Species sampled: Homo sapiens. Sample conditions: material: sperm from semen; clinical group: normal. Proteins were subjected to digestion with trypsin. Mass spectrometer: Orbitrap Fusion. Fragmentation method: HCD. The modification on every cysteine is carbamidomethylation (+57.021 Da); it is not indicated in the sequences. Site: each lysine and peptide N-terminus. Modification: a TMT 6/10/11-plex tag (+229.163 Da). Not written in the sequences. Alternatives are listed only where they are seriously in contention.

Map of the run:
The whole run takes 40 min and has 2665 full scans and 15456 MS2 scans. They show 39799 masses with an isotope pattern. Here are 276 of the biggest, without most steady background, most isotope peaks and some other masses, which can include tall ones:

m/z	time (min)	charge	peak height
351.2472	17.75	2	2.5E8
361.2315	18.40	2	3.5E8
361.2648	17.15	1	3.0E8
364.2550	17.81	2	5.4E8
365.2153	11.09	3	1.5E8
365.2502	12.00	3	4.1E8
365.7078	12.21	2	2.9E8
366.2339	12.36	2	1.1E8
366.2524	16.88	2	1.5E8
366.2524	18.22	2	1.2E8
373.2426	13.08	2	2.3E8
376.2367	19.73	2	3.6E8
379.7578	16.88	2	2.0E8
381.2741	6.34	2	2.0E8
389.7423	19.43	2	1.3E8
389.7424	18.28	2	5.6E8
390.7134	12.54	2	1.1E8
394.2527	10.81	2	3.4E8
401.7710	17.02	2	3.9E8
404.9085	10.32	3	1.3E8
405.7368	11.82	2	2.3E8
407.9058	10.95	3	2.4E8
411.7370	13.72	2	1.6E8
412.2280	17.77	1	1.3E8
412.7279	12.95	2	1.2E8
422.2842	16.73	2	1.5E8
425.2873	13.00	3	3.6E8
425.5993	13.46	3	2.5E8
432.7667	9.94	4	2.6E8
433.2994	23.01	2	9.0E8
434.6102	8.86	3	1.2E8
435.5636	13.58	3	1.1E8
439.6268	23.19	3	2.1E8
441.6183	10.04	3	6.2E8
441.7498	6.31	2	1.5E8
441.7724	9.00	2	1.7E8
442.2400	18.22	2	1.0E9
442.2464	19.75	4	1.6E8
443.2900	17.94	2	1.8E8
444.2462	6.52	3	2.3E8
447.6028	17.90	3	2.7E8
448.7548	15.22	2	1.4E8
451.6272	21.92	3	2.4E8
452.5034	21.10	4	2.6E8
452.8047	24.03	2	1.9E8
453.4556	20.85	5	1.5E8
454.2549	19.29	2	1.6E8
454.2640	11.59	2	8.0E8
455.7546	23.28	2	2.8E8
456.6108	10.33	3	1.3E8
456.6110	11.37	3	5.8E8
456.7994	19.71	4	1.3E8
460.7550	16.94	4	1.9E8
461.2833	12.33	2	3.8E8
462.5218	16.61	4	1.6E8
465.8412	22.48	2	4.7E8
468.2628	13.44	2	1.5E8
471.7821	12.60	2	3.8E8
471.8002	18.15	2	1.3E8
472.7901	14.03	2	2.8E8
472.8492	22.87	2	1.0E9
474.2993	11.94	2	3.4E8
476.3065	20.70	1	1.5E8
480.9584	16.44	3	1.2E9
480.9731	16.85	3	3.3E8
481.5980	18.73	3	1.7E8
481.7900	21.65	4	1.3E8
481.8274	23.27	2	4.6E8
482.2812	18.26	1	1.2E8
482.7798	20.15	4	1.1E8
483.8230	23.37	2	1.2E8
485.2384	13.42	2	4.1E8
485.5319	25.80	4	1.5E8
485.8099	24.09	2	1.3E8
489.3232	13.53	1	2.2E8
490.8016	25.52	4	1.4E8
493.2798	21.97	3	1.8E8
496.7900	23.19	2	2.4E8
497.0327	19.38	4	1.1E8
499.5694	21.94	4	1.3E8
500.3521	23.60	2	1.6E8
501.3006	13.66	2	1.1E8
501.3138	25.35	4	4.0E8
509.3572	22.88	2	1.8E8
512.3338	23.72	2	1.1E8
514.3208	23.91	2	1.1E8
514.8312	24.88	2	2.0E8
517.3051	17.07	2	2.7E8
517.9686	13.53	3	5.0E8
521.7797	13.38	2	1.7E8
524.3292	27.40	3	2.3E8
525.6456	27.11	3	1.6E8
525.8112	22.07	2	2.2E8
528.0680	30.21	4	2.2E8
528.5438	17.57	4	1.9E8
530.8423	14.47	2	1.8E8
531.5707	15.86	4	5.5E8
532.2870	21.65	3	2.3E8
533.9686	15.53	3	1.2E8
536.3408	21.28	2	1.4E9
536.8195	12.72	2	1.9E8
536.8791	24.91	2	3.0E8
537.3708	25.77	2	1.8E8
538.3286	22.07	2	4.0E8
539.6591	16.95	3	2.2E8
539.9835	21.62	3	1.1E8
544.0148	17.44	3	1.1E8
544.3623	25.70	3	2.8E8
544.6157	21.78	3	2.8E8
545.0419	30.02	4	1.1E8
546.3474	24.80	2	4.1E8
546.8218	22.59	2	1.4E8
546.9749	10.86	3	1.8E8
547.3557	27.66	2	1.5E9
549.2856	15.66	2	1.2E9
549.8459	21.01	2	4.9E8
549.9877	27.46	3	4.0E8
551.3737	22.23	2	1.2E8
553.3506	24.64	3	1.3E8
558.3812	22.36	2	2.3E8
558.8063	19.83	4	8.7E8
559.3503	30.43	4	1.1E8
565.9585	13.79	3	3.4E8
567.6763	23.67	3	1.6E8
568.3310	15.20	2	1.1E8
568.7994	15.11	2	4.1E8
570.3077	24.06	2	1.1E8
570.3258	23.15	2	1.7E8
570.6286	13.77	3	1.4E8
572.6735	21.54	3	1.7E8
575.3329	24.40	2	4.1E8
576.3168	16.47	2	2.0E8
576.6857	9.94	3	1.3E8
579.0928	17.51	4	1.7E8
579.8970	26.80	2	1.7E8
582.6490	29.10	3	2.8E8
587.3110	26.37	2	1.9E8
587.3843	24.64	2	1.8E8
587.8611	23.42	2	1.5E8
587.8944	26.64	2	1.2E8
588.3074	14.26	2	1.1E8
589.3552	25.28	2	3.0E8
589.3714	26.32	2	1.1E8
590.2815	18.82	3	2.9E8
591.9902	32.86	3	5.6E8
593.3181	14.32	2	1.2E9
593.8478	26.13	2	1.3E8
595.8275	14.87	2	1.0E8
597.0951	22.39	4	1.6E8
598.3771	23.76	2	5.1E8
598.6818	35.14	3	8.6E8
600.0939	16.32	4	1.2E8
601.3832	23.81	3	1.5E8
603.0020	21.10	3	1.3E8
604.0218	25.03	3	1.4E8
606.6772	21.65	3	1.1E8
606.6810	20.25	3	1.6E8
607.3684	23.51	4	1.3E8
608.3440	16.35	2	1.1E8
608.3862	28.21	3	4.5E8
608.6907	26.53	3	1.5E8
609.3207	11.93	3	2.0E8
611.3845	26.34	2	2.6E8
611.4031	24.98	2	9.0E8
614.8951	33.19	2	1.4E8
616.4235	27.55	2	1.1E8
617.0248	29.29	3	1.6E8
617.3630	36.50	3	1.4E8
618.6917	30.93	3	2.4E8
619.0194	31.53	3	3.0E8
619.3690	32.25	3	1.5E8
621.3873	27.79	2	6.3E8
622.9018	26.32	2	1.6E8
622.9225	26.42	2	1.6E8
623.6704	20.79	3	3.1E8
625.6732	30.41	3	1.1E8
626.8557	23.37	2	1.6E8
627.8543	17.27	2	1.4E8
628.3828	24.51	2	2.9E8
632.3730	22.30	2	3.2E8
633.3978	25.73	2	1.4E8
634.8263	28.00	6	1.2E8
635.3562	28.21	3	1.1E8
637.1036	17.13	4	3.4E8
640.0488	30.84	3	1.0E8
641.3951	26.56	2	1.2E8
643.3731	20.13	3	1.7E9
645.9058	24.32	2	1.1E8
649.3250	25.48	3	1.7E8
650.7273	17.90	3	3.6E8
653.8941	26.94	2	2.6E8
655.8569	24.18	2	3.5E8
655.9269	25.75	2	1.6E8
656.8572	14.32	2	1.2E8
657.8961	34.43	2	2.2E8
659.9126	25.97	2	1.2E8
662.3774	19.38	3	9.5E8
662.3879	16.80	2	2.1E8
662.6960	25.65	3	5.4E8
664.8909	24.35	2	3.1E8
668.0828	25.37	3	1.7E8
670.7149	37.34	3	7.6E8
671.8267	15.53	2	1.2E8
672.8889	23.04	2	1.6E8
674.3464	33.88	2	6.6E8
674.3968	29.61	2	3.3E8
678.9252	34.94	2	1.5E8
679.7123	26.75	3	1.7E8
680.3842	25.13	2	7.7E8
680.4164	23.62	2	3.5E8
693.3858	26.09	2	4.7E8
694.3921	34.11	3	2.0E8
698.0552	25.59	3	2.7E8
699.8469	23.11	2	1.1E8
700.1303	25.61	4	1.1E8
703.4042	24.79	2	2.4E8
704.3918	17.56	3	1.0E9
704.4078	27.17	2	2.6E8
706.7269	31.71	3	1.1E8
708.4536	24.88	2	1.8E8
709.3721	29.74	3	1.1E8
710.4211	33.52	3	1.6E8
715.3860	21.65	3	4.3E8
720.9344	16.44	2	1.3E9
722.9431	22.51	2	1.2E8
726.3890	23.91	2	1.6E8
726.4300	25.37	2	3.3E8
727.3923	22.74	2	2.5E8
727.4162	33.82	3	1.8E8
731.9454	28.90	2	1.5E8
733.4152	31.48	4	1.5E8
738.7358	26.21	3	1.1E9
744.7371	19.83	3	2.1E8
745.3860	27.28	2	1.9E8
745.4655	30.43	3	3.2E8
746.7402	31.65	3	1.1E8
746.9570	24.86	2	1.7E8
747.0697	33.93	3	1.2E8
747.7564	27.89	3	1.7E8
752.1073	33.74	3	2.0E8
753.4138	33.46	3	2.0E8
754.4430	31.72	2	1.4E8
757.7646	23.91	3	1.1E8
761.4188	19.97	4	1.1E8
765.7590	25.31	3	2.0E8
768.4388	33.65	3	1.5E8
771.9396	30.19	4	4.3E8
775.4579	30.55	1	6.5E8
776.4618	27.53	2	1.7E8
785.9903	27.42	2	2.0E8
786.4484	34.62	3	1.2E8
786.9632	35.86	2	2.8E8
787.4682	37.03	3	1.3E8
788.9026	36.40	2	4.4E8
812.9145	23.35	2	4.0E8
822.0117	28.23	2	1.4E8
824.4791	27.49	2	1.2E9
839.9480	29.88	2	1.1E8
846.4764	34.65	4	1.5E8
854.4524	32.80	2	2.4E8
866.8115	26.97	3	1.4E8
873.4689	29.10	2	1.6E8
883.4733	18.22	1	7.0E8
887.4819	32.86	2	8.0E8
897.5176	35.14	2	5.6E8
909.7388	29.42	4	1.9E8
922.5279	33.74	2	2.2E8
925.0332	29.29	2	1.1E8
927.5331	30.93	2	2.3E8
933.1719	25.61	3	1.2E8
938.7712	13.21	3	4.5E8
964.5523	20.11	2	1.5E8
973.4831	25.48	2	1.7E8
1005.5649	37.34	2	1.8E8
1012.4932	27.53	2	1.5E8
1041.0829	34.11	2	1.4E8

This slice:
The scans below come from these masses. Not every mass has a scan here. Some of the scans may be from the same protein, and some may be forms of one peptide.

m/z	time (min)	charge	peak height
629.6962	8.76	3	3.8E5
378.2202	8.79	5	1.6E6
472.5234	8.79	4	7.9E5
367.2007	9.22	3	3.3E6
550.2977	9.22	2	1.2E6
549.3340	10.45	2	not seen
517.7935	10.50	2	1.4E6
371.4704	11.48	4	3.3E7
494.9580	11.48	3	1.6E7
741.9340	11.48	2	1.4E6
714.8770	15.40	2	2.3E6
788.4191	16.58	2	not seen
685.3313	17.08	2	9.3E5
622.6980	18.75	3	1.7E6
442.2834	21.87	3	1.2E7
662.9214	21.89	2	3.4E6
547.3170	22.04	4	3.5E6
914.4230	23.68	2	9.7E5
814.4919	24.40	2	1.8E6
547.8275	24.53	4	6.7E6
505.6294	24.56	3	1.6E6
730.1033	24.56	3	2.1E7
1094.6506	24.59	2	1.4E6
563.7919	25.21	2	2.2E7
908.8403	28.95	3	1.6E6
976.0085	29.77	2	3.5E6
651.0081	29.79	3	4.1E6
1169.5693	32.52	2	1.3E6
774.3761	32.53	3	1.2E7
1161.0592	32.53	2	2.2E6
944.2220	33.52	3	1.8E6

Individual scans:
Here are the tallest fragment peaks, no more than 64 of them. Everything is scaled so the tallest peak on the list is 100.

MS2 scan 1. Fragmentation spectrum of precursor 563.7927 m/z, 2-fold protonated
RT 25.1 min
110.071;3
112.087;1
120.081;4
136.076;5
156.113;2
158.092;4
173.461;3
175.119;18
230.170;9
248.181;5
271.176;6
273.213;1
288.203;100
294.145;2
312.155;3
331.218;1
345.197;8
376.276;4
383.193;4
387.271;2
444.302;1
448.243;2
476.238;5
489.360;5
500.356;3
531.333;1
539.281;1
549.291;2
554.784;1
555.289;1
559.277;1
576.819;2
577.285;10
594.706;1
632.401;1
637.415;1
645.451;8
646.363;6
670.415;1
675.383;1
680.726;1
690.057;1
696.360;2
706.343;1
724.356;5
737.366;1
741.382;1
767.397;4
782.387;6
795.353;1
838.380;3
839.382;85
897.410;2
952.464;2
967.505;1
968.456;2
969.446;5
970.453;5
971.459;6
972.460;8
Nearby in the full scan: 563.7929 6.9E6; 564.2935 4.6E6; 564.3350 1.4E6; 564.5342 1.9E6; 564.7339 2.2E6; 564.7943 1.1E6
Top hit: DMTFDLR (prob. 99%)
From: Prostate and testis expressed protein 3 (PATE3, B3GLJ2)
Labelled peaks: 288.203 = y2, 839.382 = b5, 175.119 = y1, 577.285 = b3, 230.170 = whole tag, 345.197 = b1, 271.176 = y2-NH3, 782.387 = y6, 724.356 = b4, 476.238 = b2, 120.081 = F immonium, 158.092 = y1-NH3, 696.360 = a4, 952.464 = b6, 448.243 = a2, 549.291 = a3, 555.289 = p-H2O 2+ isotope, 112.087 = R-NH3 immonium, 554.784 = p-H2O 2+, 559.277 = b3-H2O, 706.343 = b4-H2O

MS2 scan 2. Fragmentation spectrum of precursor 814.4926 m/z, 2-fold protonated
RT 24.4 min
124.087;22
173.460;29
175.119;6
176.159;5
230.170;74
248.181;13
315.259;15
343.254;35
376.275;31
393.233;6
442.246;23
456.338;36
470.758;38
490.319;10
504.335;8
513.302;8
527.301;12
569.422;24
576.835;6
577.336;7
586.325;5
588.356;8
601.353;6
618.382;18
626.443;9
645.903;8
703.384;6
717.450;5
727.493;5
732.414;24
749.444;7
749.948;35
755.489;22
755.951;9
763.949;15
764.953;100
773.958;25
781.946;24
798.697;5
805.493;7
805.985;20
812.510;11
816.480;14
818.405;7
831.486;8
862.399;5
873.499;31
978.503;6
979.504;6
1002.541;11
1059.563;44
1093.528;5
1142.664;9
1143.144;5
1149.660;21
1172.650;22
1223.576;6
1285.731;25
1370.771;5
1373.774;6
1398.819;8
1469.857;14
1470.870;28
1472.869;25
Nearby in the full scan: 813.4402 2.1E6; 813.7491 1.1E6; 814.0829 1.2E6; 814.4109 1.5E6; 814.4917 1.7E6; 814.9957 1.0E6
Top hit: ILLGEGPTNQK (prob. 99%)
From: Zinc finger HIT domain-containing protein 2 (ZNHIT2, Q9UHR6)
Labelled peaks: 230.170 = whole tag, 1059.563 = y8, 456.338 = b2, 343.254 = b1, 376.275 = y1, 873.499 = y6, 1285.731 = y10, 569.422 = b3, 755.489 = b5, 1172.650 = y9, 805.985 = p-NH3 2+, 618.382 = y3, 315.259 = a1, 816.480 = y5, 812.510 = b6, 1002.541 = y7, 626.443 = b4, 504.335 = y2, 805.493 = p-H2O 2+, 601.353 = y3-NH3, 727.493 = a5

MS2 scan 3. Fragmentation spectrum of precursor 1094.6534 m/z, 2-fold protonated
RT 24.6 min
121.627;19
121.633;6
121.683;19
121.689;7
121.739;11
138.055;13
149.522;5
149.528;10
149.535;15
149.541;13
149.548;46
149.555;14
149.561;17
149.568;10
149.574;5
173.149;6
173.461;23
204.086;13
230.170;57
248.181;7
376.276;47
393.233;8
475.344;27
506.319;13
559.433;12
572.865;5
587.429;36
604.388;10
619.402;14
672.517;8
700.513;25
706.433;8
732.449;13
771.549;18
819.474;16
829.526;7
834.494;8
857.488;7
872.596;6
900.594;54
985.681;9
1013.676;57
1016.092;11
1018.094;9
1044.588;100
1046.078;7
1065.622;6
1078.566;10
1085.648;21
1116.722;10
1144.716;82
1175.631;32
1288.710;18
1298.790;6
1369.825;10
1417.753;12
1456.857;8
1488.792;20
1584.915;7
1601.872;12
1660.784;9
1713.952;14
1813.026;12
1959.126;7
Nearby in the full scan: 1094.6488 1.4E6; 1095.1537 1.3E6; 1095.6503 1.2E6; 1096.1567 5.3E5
Top hit: KIAELMPGASGAEVK (prob. 99%)
From: 26S proteasome regulatory subunit 8 (PSMC5, P62195)
Labelled peaks: 1044.588 = y9, 1144.716 = b6, 230.170 = whole tag, 1013.676 = b5, 900.594 = b4, 376.276 = y1, 587.429 = b1, 1175.631 = y10, 475.344 = y2, 700.513 = b2, 1085.648 = p-H2O 2+, 1488.792 = y13, 1288.710 = y11, 771.549 = b3, 819.474 = y6, 1713.952 = b13, 732.449 = y5, 1813.026 = b14, 1417.753 = y12, 1601.872 = y14, 559.433 = a1, 1369.825 = b9, 604.388 = y3, 1116.722 = a6, 985.681 = a5, 672.517 = a2, 1456.857 = b10, 1584.915 = b12, 857.488 = b13 2+, 1298.790 = b8, 872.596 = a4

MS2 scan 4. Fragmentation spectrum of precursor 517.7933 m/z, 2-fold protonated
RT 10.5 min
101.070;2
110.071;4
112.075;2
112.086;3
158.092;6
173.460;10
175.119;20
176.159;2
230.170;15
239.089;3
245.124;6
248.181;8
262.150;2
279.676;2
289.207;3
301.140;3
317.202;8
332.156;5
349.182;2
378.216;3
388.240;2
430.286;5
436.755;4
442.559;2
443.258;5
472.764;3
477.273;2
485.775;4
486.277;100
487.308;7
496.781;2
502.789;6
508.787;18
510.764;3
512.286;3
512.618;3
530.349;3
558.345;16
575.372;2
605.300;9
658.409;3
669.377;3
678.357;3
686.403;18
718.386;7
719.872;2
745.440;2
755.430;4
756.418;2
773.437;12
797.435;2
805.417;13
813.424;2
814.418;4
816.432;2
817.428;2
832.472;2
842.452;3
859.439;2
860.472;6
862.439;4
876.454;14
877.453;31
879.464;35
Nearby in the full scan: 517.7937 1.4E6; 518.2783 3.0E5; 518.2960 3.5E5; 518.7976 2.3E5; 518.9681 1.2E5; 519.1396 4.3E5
Top hit: SLGAQSSR (prob. 99%)
From: Spermatogenesis-associated protein 31C1 (SPATA31C1, P0DKV0) (or a close relative)
Labelled peaks: 175.119 = y1, 508.787 = p-H2O 2+, 686.403 = b5, 558.345 = b4, 230.170 = whole tag, 773.437 = b6, 605.300 = y6, 317.202 = b1, 487.308 = b3, 718.386 = y7, 860.472 = b7, 245.124 = y2-NH3, 158.092 = y1-NH3, 430.286 = b2, 332.156 = y3-NH3, 755.430 = b6-H2O, 289.207 = a1, 842.452 = b7-H2O, 658.409 = a5, 112.086 = R-NH3 immonium, 530.349 = a4, 669.377 = b5-NH3, 832.472 = a7, 262.150 = y2, 745.440 = a6, 349.182 = y3, 101.070 = Q immonium

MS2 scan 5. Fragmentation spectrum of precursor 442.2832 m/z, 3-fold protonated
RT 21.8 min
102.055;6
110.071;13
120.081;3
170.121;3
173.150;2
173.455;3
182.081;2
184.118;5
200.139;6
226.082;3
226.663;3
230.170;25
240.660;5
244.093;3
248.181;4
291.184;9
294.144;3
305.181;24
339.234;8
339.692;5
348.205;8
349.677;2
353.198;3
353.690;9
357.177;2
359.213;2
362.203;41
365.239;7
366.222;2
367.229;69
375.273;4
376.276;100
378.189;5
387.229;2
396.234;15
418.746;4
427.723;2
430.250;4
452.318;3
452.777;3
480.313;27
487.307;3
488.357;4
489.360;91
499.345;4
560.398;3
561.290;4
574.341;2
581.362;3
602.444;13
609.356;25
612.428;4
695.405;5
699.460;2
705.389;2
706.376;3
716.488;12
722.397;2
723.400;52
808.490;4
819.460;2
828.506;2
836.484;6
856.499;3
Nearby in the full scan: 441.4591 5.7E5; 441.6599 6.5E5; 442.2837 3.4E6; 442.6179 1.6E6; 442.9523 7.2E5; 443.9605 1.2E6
Top hit: HIENILK (prob. 70%); else HLENLLK (prob. 25%)
The I/L forms fit the peaks equally well.
From: Spermatogenesis-associated protein 31C1 (SPATA31C1, P0DKV0) (or a close relative)
Labelled peaks, assuming the first: 376.276 = y1, 489.360 = y2, 367.229 = b1, 723.400 = b4, 362.203 = b4 2+, 480.313 = b2, 609.356 = b3, 230.170 = whole tag, 305.181 = b3 2+, 602.444 = y3, 110.071 = H immonium, 716.488 = y4, 353.690 = b4-NH3 2+, 339.234 = a1, 102.055 = E immonium, 836.484 = b5, 240.660 = b2 2+, 695.405 = a4, 184.118 = b1 2+, 808.490 = a5, 418.746 = b5 2+, 353.198 = b4-H2O 2+, 581.362 = a3, 452.318 = a2, 244.093 = EN internal, 226.082 = EN-H2O internal, 706.376 = b4-NH3, 357.177 = IEN internal, 699.460 = y4-NH3, 705.389 = b4-H2O, 828.506 = y5-NH3, 819.460 = b5-NH3

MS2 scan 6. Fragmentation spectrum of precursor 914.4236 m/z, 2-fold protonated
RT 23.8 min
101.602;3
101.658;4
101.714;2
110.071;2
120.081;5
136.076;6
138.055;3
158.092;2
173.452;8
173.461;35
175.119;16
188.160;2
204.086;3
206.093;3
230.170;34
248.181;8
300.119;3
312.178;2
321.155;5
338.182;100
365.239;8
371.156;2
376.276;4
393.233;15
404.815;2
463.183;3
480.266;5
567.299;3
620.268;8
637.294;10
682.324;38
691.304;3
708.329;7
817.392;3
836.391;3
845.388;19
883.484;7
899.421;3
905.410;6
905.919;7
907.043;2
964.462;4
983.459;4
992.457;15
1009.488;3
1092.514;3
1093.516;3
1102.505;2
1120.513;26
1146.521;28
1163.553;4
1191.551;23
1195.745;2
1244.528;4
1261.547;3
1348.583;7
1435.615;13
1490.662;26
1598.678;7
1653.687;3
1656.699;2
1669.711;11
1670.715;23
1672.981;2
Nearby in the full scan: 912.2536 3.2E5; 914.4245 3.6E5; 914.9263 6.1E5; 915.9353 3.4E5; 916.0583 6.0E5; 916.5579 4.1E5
Top hit: YSSDYFQAPSDYR (prob. 99%)
From: Galectin-3-binding protein (LGALS3BP, Q08380)
Labelled peaks: 338.182 = y2, 682.324 = b4, 230.170 = whole tag, 1146.521 = y9, 1490.662 = b11, 1120.513 = b7, 1191.551 = b8, 845.388 = b5, 175.119 = y1, 992.457 = b6, 393.233 = b1, 1435.615 = y12, 637.294 = y5, 365.239 = a1, 620.268 = y5-NH3, 708.329 = y6, 905.919 = p-H2O 2+ isotope, 1348.583 = y11, 136.076 = Y immonium, 905.410 = p-H2O 2+, 321.155 = y2-NH3, 480.266 = b2, 120.081 = F immonium, 983.459 = y8, 1244.528 = y10-NH3, 1163.553 = a8, 964.462 = a6, 1093.516 = a7 isotope, 300.119 = PSD internal, 817.392 = a5, 836.391 = y7, 1261.547 = y10, 1092.514 = a7, 567.299 = b3, 691.304 = y6-NH3, 463.183 = PSDY internal, 371.156 = APSD internal, 158.092 = y1-NH3, 1102.505 = b7-H2O

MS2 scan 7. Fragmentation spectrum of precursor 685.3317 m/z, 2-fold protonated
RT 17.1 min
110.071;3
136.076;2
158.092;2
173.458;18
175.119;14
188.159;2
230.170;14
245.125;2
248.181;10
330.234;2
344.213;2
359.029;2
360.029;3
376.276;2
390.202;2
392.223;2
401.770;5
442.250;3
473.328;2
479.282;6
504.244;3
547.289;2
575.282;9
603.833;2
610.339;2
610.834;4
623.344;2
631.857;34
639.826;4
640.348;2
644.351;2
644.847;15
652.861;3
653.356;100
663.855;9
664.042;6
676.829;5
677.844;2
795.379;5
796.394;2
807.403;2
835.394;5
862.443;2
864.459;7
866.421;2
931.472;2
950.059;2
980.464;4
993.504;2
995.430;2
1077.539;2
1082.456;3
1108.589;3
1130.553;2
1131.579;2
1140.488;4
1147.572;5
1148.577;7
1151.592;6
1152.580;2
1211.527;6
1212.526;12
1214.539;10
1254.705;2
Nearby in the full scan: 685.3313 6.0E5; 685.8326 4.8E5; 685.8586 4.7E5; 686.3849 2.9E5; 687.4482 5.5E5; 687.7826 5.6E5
Top hit: CNAPYCSLR (prob. 99%)
From: Zinc finger HIT domain-containing protein 2 (ZNHIT2, Q9UHR6)
Labelled peaks: 230.170 = whole tag, 175.119 = y1, 575.282 = b3, 795.379 = y6, 835.394 = b5, 980.464 = y8, 504.244 = b2, 1082.456 = b7, 866.421 = y7, 136.076 = Y immonium, 158.092 = y1-NH3, 995.430 = b6, 390.202 = b1, 547.289 = a3, 807.403 = a5

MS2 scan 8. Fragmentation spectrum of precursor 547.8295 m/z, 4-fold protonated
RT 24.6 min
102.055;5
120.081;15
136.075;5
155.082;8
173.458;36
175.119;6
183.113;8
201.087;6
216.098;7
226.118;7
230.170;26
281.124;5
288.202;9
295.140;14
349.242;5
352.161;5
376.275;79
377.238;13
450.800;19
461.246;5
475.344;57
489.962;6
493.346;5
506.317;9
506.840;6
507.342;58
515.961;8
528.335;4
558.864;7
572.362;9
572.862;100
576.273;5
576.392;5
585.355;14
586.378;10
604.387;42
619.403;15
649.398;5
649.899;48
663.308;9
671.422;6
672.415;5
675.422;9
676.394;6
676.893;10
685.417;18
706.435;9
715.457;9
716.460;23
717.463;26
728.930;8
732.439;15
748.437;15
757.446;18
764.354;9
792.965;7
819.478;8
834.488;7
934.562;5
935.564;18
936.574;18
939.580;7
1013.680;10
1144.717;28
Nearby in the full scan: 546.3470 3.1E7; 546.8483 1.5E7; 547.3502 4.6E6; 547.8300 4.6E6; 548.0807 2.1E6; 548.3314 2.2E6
Same neutral mass as scan 3, at another charge and at about the same time. Recurring here: scan 3's b5, b6, y1, y2, y3, y5 and y6.
Top hit: KIAELMPGASGAEVK (prob. 99%)
From: 26S proteasome regulatory subunit 8 (PSMC5, P62195)
Labelled peaks: 572.862 = b6 2+, 376.275 = y1, 507.342 = b5 2+, 475.344 = y2, 649.899 = b8 2+, 604.387 = y3, 1144.717 = b6, 230.170 = whole tag, 450.800 = b4 2+, 685.417 = b9 2+, 757.446 = b11 2+, 748.437 = b11-H2O 2+, 732.439 = y5, 586.378 = y3-H2O, 1013.680 = b5, 675.422 = y4, 819.478 = y6, 155.082 = PG internal, 728.930 = b10 2+, 226.118 = PGA internal, 792.965 = b12 2+, 216.098 = GAS internal, 201.087 = AE internal, 102.055 = E immonium

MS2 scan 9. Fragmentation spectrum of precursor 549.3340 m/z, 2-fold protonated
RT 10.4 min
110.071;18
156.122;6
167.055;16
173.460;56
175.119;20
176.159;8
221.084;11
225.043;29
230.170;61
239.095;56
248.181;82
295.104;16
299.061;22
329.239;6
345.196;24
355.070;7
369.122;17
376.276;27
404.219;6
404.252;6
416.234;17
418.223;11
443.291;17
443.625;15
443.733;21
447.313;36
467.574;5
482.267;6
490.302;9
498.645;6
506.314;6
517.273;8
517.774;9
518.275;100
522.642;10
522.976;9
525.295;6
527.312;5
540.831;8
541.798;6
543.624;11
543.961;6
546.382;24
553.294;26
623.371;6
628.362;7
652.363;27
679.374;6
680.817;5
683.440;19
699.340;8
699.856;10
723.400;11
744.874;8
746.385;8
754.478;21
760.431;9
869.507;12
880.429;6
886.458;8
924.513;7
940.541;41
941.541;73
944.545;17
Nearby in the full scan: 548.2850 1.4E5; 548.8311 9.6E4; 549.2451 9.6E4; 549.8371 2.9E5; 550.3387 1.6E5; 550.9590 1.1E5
Top hit: no reliable match

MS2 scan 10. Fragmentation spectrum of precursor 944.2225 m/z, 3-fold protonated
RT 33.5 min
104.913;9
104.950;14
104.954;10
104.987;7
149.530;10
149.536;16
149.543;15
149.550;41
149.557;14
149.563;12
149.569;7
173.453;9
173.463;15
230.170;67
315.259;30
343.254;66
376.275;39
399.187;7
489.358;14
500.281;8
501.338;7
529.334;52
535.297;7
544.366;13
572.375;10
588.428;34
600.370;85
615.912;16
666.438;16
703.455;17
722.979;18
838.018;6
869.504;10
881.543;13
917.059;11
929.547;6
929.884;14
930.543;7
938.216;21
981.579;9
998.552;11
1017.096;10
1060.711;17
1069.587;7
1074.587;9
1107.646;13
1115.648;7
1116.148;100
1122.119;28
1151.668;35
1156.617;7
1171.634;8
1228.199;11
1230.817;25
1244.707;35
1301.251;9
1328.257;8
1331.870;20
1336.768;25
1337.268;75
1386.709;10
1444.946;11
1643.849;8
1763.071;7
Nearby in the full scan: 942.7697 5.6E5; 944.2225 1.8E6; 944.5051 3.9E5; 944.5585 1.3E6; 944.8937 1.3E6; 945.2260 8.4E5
Top hit: IWAPTAEASTELTGLKDVIK (prob. 99%)
From: DDB1- and CUL4-associated factor 8 (DCAF8, Q5TAQ9)
Labelled peaks: 1116.148 = y17 2+, 600.370 = b3, 230.170 = whole tag, 343.254 = b1, 529.334 = b2, 376.275 = y1, 1151.668 = y18 2+, 1244.707 = y19 2+, 588.428 = y3, 315.259 = a1, 1122.119 = b17 2+, 1230.817 = y7, 938.216 = p-H2O 3+, 1331.870 = y8, 722.979 = y9 2+, 1060.711 = y5, 703.455 = y4, 615.912 = y7 2+, 666.438 = y8 2+, 489.358 = y2, 881.543 = y12 2+, 917.059 = y13 2+, 998.552 = b7, 1228.199 = b19 2+, 1444.946 = y9, 1017.096 = y15 2+, 1386.709 = b11, 572.375 = a3, 869.504 = b6, 981.579 = y14 2+, 501.338 = a2, 1069.587 = b8, 1156.617 = b9, 399.187 = PTAE internal, 838.018 = y11 2+

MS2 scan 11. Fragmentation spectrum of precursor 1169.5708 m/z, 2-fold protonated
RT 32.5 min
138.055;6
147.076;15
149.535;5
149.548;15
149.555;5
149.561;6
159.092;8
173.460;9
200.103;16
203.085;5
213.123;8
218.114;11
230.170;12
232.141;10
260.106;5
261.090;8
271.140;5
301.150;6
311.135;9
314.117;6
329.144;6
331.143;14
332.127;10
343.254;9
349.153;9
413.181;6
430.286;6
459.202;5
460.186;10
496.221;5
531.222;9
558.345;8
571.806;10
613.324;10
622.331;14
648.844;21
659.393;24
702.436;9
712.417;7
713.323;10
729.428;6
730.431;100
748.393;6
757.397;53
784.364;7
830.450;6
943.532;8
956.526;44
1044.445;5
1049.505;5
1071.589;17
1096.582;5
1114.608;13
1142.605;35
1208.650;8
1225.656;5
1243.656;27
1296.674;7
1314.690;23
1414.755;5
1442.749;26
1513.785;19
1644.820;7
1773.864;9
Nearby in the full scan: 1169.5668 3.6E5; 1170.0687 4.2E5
Top hit: ISQTAPEWTAQAM(+15.99)EAQMAQ selected as M+1 (prob. 90%)
From: COP9 signalosome complex subunit 4 (COPS4, Q9BT78)
Labelled peaks: 730.431 = b5, 956.526 = b7, 1142.605 = b8, 1243.656 = b9, 1442.749 = b11, 659.393 = b4, 1314.690 = b10, 1513.785 = b12, 200.103 = y2-H2O, 147.076 = y1, 331.143 = y3-H2O, 1114.608 = a8, 230.170 = whole tag, 218.114 = y2, 460.186 = y4-NH3, 713.323 = PEWTAQ internal, 332.127 = y3-NH3, 531.222 = y5-NH3, 702.436 = a5, 343.254 = b1, 349.153 = y3, 311.135 = EAQ-H2O internal, 558.345 = b3, 159.092 = W immonium, 1296.674 = b10-H2O, 712.417 = b5-H2O, 329.144 = EAQ internal, 430.286 = b2, 413.181 = PEW internal, 301.150 = QTA internal, 260.106 = QM internal, 459.202 = y4-H2O, 1414.755 = a11, 271.140 = AQA internal, 203.085 = MA internal

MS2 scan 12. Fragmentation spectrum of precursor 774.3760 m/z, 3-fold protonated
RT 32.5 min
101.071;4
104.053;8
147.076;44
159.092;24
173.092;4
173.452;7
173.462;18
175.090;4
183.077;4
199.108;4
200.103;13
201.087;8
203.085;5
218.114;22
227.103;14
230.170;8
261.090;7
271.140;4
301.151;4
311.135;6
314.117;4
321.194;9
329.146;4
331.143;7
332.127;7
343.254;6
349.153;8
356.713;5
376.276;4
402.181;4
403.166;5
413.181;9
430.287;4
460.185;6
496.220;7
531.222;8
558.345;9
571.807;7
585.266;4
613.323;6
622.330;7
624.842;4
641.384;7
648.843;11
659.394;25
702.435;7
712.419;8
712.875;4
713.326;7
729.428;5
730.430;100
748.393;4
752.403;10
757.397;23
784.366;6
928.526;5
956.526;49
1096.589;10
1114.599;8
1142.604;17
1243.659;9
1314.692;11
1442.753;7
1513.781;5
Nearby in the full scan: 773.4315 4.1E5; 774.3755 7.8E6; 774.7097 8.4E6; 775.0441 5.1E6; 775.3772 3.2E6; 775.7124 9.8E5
Top hit: ISQTAPEWTAQAMEAQMAQ (prob. 99%)
From: COP9 signalosome complex subunit 4 (COPS4, Q9BT78)
Labelled peaks: 730.430 = b5, 956.526 = b7, 147.076 = y1, 659.394 = b4, 159.092 = W immonium, 218.114 = y2, 1142.604 = b8, 227.103 = PE internal, 200.103 = y2-H2O, 1314.692 = b10, 1243.659 = b9, 413.181 = PEW internal, 558.345 = b3, 201.087 = y2-NH3, 712.419 = b5-H2O, 230.170 = whole tag, 104.053 = M immonium, 349.153 = y3, 531.222 = y5-NH3, 713.326 = PEWTAQ internal, 641.384 = b4-H2O, 702.435 = a5, 331.143 = y3-H2O, 1442.753 = b11, 332.127 = y3-NH3, 261.090 = ME internal, 460.185 = y4-NH3, 311.135 = EAQ-H2O internal, 343.254 = b1, 928.526 = a7, 203.085 = AM internal, 1513.781 = b12, 403.166 = AMEA internal, 271.140 = AQA internal, 173.092 = TA internal, 175.090 = AM-CO internal, 329.146 = EAQ internal, 101.071 = Q immonium, 585.266 = PEWTA internal, 199.108 = PE-CO internal, 301.151 = QTA internal, 430.287 = b2, 402.181 = AQAM internal

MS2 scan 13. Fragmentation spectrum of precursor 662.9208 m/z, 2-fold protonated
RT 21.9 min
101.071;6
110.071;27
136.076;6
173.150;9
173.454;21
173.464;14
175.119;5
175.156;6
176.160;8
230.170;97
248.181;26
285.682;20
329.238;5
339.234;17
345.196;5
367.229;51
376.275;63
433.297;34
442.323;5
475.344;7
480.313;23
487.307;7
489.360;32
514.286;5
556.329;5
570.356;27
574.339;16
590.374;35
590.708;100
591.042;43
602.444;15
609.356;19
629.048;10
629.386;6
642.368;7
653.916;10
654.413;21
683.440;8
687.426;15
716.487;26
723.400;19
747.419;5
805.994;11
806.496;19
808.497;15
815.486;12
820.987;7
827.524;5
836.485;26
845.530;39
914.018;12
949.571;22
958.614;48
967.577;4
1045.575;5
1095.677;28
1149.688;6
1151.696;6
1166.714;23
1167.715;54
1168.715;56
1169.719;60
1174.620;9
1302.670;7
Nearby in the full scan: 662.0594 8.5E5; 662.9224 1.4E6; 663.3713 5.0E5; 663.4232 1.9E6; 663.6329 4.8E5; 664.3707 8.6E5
Top hit: HIENILK (prob. 70%); else HLENLLK (prob. 25%)
The I/L forms fit the peaks equally well.
From: Spermatogenesis-associated protein 31C1 (SPATA31C1, P0DKV0) (or a close relative)
Labelled peaks, assuming the first: 230.170 = whole tag, 376.275 = y1, 367.229 = b1, 958.614 = y6, 845.530 = y5, 489.360 = y2, 110.071 = H immonium, 716.487 = y4, 836.485 = b5, 480.313 = b2, 949.571 = b6, 654.413 = p-NH3 2+, 609.356 = b3, 723.400 = b4, 339.234 = a1, 602.444 = y3, 653.916 = p-H2O 2+, 827.524 = y5-H2O
Apparently also in the isolation window: GSISIQTEEQIHGK (3+, m/z 662.38): 433.297 = y2, 487.307 = b3, 570.356 = y3, 574.339 = b4, 683.440 = y4, 687.426 = b5, 815.486 = b6, 1045.575 = b8, 1174.620 = b9, 1302.670 = b10

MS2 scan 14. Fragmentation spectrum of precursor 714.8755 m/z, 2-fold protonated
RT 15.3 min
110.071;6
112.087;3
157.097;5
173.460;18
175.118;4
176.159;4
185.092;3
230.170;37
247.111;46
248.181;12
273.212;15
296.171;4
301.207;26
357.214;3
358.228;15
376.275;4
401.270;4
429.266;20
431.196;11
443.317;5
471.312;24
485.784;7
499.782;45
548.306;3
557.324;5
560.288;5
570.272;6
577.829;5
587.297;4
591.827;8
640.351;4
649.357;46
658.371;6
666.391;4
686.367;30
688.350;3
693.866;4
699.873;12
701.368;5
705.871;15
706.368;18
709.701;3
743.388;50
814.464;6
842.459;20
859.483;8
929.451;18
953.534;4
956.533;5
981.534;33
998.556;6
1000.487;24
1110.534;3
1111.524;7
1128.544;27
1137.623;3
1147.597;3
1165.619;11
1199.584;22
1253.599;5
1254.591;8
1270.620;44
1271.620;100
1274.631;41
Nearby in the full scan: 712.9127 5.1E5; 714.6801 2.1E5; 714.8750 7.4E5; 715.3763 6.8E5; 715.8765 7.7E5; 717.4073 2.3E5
Top hit: AQAGEGVRPSPM (prob. 99%)
From: Pyridoxal kinase (PDXK, O00764)
Labelled peaks: 743.388 = b6, 247.111 = y2, 499.782 = b8 2+, 230.170 = whole tag, 981.534 = b8-NH3, 686.367 = b5, 1128.544 = y11, 301.207 = b1, 1000.487 = y10, 842.459 = b7, 429.266 = b2, 706.368 = p-NH3 2+, 929.451 = y9, 705.871 = p-H2O 2+, 273.212 = a1, 431.196 = y4, 1165.619 = b10-NH3, 591.827 = b10 2+, 1111.524 = y11-NH3, 658.371 = a5, 814.464 = a7, 570.272 = y5-NH3, 998.556 = b8, 557.324 = b4, 157.097 = GV internal, 401.270 = a2, 587.297 = y5, 640.351 = b11 2+, 548.306 = b9 2+, 112.087 = R-NH3 immonium, 185.092 = PS internal, 1110.534 = y11-H2O

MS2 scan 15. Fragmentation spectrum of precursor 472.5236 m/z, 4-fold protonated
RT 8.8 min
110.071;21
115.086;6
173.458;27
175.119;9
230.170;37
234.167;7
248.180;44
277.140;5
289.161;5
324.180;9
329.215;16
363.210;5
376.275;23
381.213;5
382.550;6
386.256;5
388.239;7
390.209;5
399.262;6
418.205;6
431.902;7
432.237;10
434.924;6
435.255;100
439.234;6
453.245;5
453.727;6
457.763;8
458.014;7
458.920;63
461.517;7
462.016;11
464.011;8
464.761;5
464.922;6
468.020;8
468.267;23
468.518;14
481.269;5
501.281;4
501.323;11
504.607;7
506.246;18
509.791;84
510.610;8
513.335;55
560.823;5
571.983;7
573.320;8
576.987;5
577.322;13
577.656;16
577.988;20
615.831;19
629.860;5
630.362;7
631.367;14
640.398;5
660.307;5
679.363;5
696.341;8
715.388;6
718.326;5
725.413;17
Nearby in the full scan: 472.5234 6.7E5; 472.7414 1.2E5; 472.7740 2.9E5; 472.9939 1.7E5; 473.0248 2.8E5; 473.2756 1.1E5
Top hit: TGLRPDHRPDHK (prob. 99%)
From: Testis-specific serine/threonine-protein kinase 2 (TSSK2, Q96PF2)
Labelled peaks: 435.255 = b6 2+, 509.791 = y6 2+, 458.920 = b10 3+, 513.335 = y2, 230.170 = whole tag, 468.267 = p-NH3 4+, 376.275 = y1, 110.071 = H immonium, 615.831 = y8 2+, 506.246 = RPDH internal, 725.413 = y4, 329.215 = b4 2+, 468.518 = p-NH3 4+ isotope, 501.323 = b3, 573.320 = b8-NH3 2+, 468.020 = p-H2O 4+, 388.239 = b2, 630.362 = b9 2+, 504.607 = b11 3+, 363.210 = y4 2+, 679.363 = b10-NH3 2+, 718.326 = PDHRPD internal, 640.398 = b4-NH3, 501.281 = y6-NH3 2+

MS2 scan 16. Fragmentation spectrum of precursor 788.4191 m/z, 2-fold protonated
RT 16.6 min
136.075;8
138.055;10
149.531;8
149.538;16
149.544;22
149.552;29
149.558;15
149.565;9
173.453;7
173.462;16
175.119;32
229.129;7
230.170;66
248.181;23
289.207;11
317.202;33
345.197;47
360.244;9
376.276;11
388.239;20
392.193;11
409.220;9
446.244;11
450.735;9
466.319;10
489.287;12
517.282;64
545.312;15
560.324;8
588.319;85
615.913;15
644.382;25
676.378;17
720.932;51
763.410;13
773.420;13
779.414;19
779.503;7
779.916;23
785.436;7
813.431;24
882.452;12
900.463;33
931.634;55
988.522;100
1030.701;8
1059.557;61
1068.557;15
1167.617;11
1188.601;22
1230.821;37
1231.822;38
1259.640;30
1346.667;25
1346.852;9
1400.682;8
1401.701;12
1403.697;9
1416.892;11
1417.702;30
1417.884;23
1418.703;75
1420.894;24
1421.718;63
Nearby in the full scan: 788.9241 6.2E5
Top hit: SAEAPQSPAVYAR (prob. 99%)
From: Semaphorin-3F (SEMA3F, Q13275)
Labelled peaks: 988.522 = y9, 588.319 = b4, 230.170 = whole tag, 517.282 = b3, 1059.557 = y10, 900.463 = b7, 317.202 = b1, 175.119 = y1, 1259.640 = y12, 813.431 = b6, 779.916 = p-H2O 2+ isotope, 1188.601 = y11, 388.239 = b2, 779.414 = p-H2O 2+, 676.378 = y6, 1068.557 = b9, 763.410 = y7, 882.452 = b7-H2O, 489.287 = a3, 1167.617 = b10, 392.193 = y3-NH3, 289.207 = a1, 409.220 = y3, 360.244 = a2, 560.324 = a4, 136.075 = Y immonium, 785.436 = a6, 229.129 = y2-NH3

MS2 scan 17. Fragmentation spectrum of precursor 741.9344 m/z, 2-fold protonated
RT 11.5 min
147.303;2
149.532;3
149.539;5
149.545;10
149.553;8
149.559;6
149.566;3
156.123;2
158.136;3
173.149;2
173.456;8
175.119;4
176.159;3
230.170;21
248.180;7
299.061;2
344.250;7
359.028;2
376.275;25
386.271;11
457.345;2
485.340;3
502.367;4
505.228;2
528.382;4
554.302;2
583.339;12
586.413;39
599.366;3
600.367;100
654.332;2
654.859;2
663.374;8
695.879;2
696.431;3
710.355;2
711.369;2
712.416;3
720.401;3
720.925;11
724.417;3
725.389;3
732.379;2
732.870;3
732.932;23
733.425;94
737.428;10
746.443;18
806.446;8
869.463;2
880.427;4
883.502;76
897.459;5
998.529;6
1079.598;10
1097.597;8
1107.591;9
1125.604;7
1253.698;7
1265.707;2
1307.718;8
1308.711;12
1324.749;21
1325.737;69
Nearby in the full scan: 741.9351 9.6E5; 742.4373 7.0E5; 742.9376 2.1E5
Top hit: RVDHCPIK (prob. 99%)
From: Peptidyl-prolyl cis-trans isomerase FKBP2 (FKBP2, P26885)
Labelled peaks: 600.367 = b3, 733.425 = p-NH3 2+, 883.502 = y5, 586.413 = y3, 376.275 = y1, 732.932 = p-H2O 2+, 230.170 = whole tag, 746.443 = y4, 583.339 = b3-NH3, 386.271 = b1, 1079.598 = a7, 737.428 = b4, 1107.591 = b7, 1097.597 = y7, 998.529 = y6, 897.459 = b5, 880.427 = b5-NH3, 485.340 = b2, 720.401 = b4-NH3, 554.302 = b7 2+, 457.345 = a2, 869.463 = a5

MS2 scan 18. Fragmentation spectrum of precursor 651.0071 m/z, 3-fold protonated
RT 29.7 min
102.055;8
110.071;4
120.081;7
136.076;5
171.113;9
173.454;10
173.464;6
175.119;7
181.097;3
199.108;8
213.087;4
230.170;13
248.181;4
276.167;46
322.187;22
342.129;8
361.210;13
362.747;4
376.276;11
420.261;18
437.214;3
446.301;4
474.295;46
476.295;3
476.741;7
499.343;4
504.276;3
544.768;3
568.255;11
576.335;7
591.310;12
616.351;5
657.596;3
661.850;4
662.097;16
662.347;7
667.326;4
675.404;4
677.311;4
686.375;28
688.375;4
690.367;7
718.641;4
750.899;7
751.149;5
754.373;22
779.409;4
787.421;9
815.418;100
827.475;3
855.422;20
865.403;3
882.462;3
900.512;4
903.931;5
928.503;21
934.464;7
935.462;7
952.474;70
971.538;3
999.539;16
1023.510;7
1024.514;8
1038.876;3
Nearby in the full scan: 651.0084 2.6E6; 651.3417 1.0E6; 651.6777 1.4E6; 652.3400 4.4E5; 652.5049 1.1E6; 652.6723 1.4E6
Top hit: MIPDELAPTYSLDTR (prob. 99%)
From: Echinoderm microtubule-associated protein-like 2 (EML2, O95834)
Labelled peaks: 815.418 = b5, 952.474 = y8, 276.167 = y2, 474.295 = b2, 686.375 = b4, 754.373 = y6, 928.503 = b6, 855.422 = y7, 999.539 = b7, 361.210 = b1, 230.170 = whole tag, 591.310 = y5, 787.421 = a5, 171.113 = PT-CO internal, 102.055 = E immonium, 199.108 = PT internal, 342.129 = PDE internal, 1024.514 = y9 isotope, 1023.510 = y9, 476.741 = y8 2+, 935.462 = y8-H2O isotope, 934.464 = y8-H2O, 175.119 = y1, 136.076 = Y immonium, 213.087 = PD internal, 446.301 = a2, 677.311 = PTYSLD internal, 900.512 = a6, 181.097 = PT-H2O internal, 971.538 = a7, 504.276 = y4

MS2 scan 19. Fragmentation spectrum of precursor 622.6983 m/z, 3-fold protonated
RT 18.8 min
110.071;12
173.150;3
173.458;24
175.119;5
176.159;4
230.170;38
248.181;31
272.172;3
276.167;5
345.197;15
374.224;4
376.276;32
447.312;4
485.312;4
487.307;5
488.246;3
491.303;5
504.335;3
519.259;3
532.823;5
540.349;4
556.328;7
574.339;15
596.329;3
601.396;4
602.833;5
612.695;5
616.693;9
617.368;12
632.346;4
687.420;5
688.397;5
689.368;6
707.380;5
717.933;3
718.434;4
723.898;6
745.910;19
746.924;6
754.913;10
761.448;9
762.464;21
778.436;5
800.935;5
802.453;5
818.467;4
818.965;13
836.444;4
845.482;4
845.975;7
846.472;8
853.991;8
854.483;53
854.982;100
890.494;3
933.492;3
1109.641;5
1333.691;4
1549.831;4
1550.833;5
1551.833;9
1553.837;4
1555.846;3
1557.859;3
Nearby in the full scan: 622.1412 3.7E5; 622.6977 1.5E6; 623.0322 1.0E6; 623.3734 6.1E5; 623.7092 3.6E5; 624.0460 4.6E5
Top hit: DSSLGLSKEDK (prob. 99%)
From: Phosphatidylinositol 4-phosphate 3-kinase C2 domain-containing subunit alpha (PIK3C2A, O00443)
Labelled peaks: 230.170 = whole tag, 376.276 = y1, 745.910 = b10 2+, 345.197 = b1, 761.448 = y10 2+, 616.693 = p-H2O 3+, 689.368 = b5, 802.453 = b6, 491.303 = y2, 688.397 = b9 2+, 532.823 = y5 2+, 718.434 = y9 2+ isotope, 632.346 = b4, 519.259 = b3, 717.933 = y9 2+

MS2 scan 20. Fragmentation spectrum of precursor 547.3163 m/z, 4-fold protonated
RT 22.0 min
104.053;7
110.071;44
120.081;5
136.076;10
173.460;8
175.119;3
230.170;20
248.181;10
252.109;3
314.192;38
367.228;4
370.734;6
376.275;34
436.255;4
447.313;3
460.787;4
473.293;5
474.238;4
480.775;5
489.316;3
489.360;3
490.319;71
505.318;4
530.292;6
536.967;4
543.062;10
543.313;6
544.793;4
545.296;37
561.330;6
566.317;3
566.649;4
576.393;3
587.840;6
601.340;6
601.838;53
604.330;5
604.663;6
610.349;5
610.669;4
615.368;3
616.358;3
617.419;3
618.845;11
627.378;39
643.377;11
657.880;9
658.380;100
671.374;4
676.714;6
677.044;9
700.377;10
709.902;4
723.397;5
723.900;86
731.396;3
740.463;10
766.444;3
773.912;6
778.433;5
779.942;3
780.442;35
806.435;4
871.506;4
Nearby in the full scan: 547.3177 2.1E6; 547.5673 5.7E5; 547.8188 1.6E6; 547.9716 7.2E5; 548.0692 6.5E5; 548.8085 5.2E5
Top hit: EDKEEILMLHNK (prob. 99%)
From: Cysteine-rich secretory protein LCCL domain-containing 2 (CRISPLD2, Q9H0B8)
Labelled peaks: 658.380 = b7 2+, 723.900 = b8 2+, 490.319 = y2, 601.838 = b6 2+, 110.071 = H immonium, 627.378 = y3, 314.192 = y3 2+, 545.296 = b5 2+, 780.442 = b9 2+, 376.275 = y1, 230.170 = whole tag, 740.463 = y4, 543.062 = p-NH3 4+, 104.053 = M immonium, 604.663 = b11 3+ isotope, 543.313 = p-NH3 4+ isotope, 370.734 = y4 2+, 610.349 = y3-NH3, 473.293 = y2-NH3, 604.330 = b11 3+, 480.775 = b4 2+, 474.238 = b2, 436.255 = y5 2+, 871.506 = y5, 566.649 = b10 3+ isotope, 252.109 = HN internal, 566.317 = b10 3+

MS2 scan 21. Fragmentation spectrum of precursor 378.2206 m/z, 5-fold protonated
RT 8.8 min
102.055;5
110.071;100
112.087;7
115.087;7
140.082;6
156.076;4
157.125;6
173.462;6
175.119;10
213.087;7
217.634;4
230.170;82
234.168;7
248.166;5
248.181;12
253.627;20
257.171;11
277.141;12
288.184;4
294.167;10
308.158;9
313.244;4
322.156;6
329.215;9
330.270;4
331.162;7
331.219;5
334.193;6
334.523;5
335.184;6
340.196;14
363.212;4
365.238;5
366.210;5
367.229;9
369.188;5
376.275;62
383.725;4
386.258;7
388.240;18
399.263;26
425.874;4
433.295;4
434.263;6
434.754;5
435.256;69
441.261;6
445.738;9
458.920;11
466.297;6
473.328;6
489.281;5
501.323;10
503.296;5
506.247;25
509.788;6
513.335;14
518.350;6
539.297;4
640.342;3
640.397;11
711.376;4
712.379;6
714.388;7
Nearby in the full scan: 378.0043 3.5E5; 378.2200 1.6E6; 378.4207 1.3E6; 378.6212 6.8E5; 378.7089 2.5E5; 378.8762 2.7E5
The same neutral mass as scan 15, at another charge and at about the same time. The peaks in common include that scan's b3, b4 2+, b6 2+, b10 3+, y1, y2, y4 2+ and y6 2+.
Top hit: TGLRPDHRPDHK (prob. 99%)
From: Testis-specific serine/threonine-protein kinase 2 (TSSK2, Q96PF2)
Labelled peaks: 110.071 = H immonium, 230.170 = whole tag, 435.256 = b6 2+, 376.275 = y1, 506.247 = RPDH internal, 388.240 = b2, 513.335 = y2, 340.196 = y6 3+, 257.171 = y2 2+, 640.397 = b4-NH3, 458.920 = b10 3+, 294.167 = HR internal, 501.323 = b3, 329.215 = b4 2+, 213.087 = PD internal, 112.087 = R-NH3 immonium, 441.261 = y5 2+, 473.328 = a3, 509.788 = y6 2+, 369.188 = RPD internal, 331.219 = b1, 363.212 = y4 2+

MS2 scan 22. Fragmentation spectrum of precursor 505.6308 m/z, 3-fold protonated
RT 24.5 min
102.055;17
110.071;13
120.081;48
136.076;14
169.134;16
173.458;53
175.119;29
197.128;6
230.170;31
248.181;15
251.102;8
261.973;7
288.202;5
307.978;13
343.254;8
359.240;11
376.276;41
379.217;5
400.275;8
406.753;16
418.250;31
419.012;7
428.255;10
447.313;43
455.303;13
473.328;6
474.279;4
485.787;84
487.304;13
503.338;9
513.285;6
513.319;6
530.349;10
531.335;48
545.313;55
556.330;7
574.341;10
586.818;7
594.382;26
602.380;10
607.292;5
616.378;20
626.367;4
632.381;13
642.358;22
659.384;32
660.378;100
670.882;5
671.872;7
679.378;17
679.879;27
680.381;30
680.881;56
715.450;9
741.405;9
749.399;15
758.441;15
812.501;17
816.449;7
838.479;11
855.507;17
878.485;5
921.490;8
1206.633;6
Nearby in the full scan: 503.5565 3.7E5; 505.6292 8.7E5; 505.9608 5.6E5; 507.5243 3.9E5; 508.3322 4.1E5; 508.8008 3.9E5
Top hit: LSDFGFSKR (prob. 85%)
From: Testis-specific serine/threonine-protein kinase 2 (TSSK2, Q96PF2)
Labelled peaks: 485.787 = y6 2+, 545.313 = b3, 120.081 = F immonium, 230.170 = whole tag, 175.119 = y1, 749.399 = b5, 602.380 = y3-NH3, 343.254 = b1, 586.818 = y8 2+, 670.882 = b8 2+

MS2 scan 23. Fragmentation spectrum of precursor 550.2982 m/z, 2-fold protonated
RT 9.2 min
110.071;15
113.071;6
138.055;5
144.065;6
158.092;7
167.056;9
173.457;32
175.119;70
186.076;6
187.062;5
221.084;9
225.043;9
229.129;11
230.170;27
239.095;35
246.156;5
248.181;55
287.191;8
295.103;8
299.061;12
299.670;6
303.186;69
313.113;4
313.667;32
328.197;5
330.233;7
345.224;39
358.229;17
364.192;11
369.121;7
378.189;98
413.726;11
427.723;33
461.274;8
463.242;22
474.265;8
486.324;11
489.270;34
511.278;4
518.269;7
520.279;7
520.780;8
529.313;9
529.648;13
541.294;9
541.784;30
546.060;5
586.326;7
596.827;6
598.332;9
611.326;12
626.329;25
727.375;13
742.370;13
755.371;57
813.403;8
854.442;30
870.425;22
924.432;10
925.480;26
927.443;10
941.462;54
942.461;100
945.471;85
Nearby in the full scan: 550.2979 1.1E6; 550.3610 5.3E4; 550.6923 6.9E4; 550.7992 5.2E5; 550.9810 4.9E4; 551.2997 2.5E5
Top hit: GAMHEVAR (prob. 99%)
From: Zinc finger HIT domain-containing protein 2 (ZNHIT2, Q9UHR6)
Labelled peaks: 378.189 = b5 2+, 175.119 = y1, 755.371 = b5, 345.224 = y3, 489.270 = b3, 427.723 = b6 2+, 313.667 = b4 2+, 541.784 = p-NH3 2+, 854.442 = b6, 230.170 = whole tag, 925.480 = b7, 626.329 = b4, 463.242 = b7 2+, 358.229 = b2, 110.071 = H immonium, 742.370 = y6, 727.375 = a5, 611.326 = y5, 229.129 = y2-NH3, 598.332 = a4, 541.294 = p-H2O 2+, 813.403 = y7, 287.191 = b1, 461.274 = a3, 474.265 = y4, 330.233 = a2, 158.092 = y1-NH3, 246.156 = y2, 328.197 = y3-NH3

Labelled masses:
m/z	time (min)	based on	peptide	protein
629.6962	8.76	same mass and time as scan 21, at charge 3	TGLRPDHRPDHK	TSSK2
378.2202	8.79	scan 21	TGLRPDHRPDHK	TSSK2
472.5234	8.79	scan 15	TGLRPDHRPDHK	TSSK2
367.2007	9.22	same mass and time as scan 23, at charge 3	GAMHEVAR	ZNHIT2
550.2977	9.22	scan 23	GAMHEVAR	ZNHIT2
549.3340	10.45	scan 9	not assigned	-
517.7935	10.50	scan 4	SLGAQSSR	SPATA31C1 (or a close relative)
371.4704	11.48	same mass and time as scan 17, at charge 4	RVDHCPIK	FKBP2
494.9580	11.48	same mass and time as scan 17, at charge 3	RVDHCPIK	FKBP2
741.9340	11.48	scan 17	RVDHCPIK	FKBP2
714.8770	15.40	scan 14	AQAGEGVRPSPM	PDXK
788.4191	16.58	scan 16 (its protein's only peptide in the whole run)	SAEAPQSPAVYAR	SEMA3F (rests on one peptide)
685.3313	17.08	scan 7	CNAPYCSLR	ZNHIT2
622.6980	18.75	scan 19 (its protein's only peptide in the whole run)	DSSLGLSKEDK	PIK3C2A (rests on one peptide)
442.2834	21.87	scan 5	HIENILK (I or L uncertain)	SPATA31C1 (or a close relative)
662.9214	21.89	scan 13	HIENILK (I or L uncertain)	SPATA31C1 (or a close relative)
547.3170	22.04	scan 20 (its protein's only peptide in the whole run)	EDKEEILMLHNK	CRISPLD2 (rests on one peptide)
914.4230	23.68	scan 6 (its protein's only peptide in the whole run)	YSSDYFQAPSDYR	LGALS3BP (rests on one peptide)
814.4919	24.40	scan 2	ILLGEGPTNQK	ZNHIT2
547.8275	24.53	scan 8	KIAELMPGASGAEVK	PSMC5
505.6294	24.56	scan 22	LSDFGFSKR	TSSK2
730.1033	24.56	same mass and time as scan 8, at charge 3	KIAELMPGASGAEVK	PSMC5
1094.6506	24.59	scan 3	KIAELMPGASGAEVK	PSMC5
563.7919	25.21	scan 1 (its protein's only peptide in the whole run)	DMTFDLR	PATE3 (rests on one peptide)
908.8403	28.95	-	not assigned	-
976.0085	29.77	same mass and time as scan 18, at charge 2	MIPDELAPTYSLDTR	EML2
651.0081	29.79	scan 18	MIPDELAPTYSLDTR	EML2
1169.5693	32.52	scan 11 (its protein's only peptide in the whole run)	ISQTAPEWTAQAM(+15.99)EAQMAQ selected as M+1	COPS4 (rests on one peptide)
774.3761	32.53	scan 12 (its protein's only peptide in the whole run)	ISQTAPEWTAQAMEAQMAQ	COPS4 (rests on one peptide)
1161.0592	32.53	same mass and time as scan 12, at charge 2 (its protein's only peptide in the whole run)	ISQTAPEWTAQAMEAQMAQ	COPS4 (rests on one peptide)
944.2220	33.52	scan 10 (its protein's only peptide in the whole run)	IWAPTAEASTELTGLKDVIK	DCAF8 (rests on one peptide)

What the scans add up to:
- Scans 2, 7 and 23: 3 peptides of Zinc finger HIT domain-containing protein 2 (ZNHIT2, Q9UHR6). These scans cover residues 25-33 and 285-303 of its 403 residues.
- Scans 4, 5 and 13: 2 peptides of Spermatogenesis-associated protein 31C1 (SPATA31C1, P0DKV0). These scans cover residues 577-583 and 792-799 of its 1188 residues. Each could also come from a close relative.
- Scans 15, 21 and 22: 2 peptides of Testis-specific serine/threonine-protein kinase 2 (TSSK2, Q96PF2). These scans cover residues 152-160 and 303-314 of its 358 residues.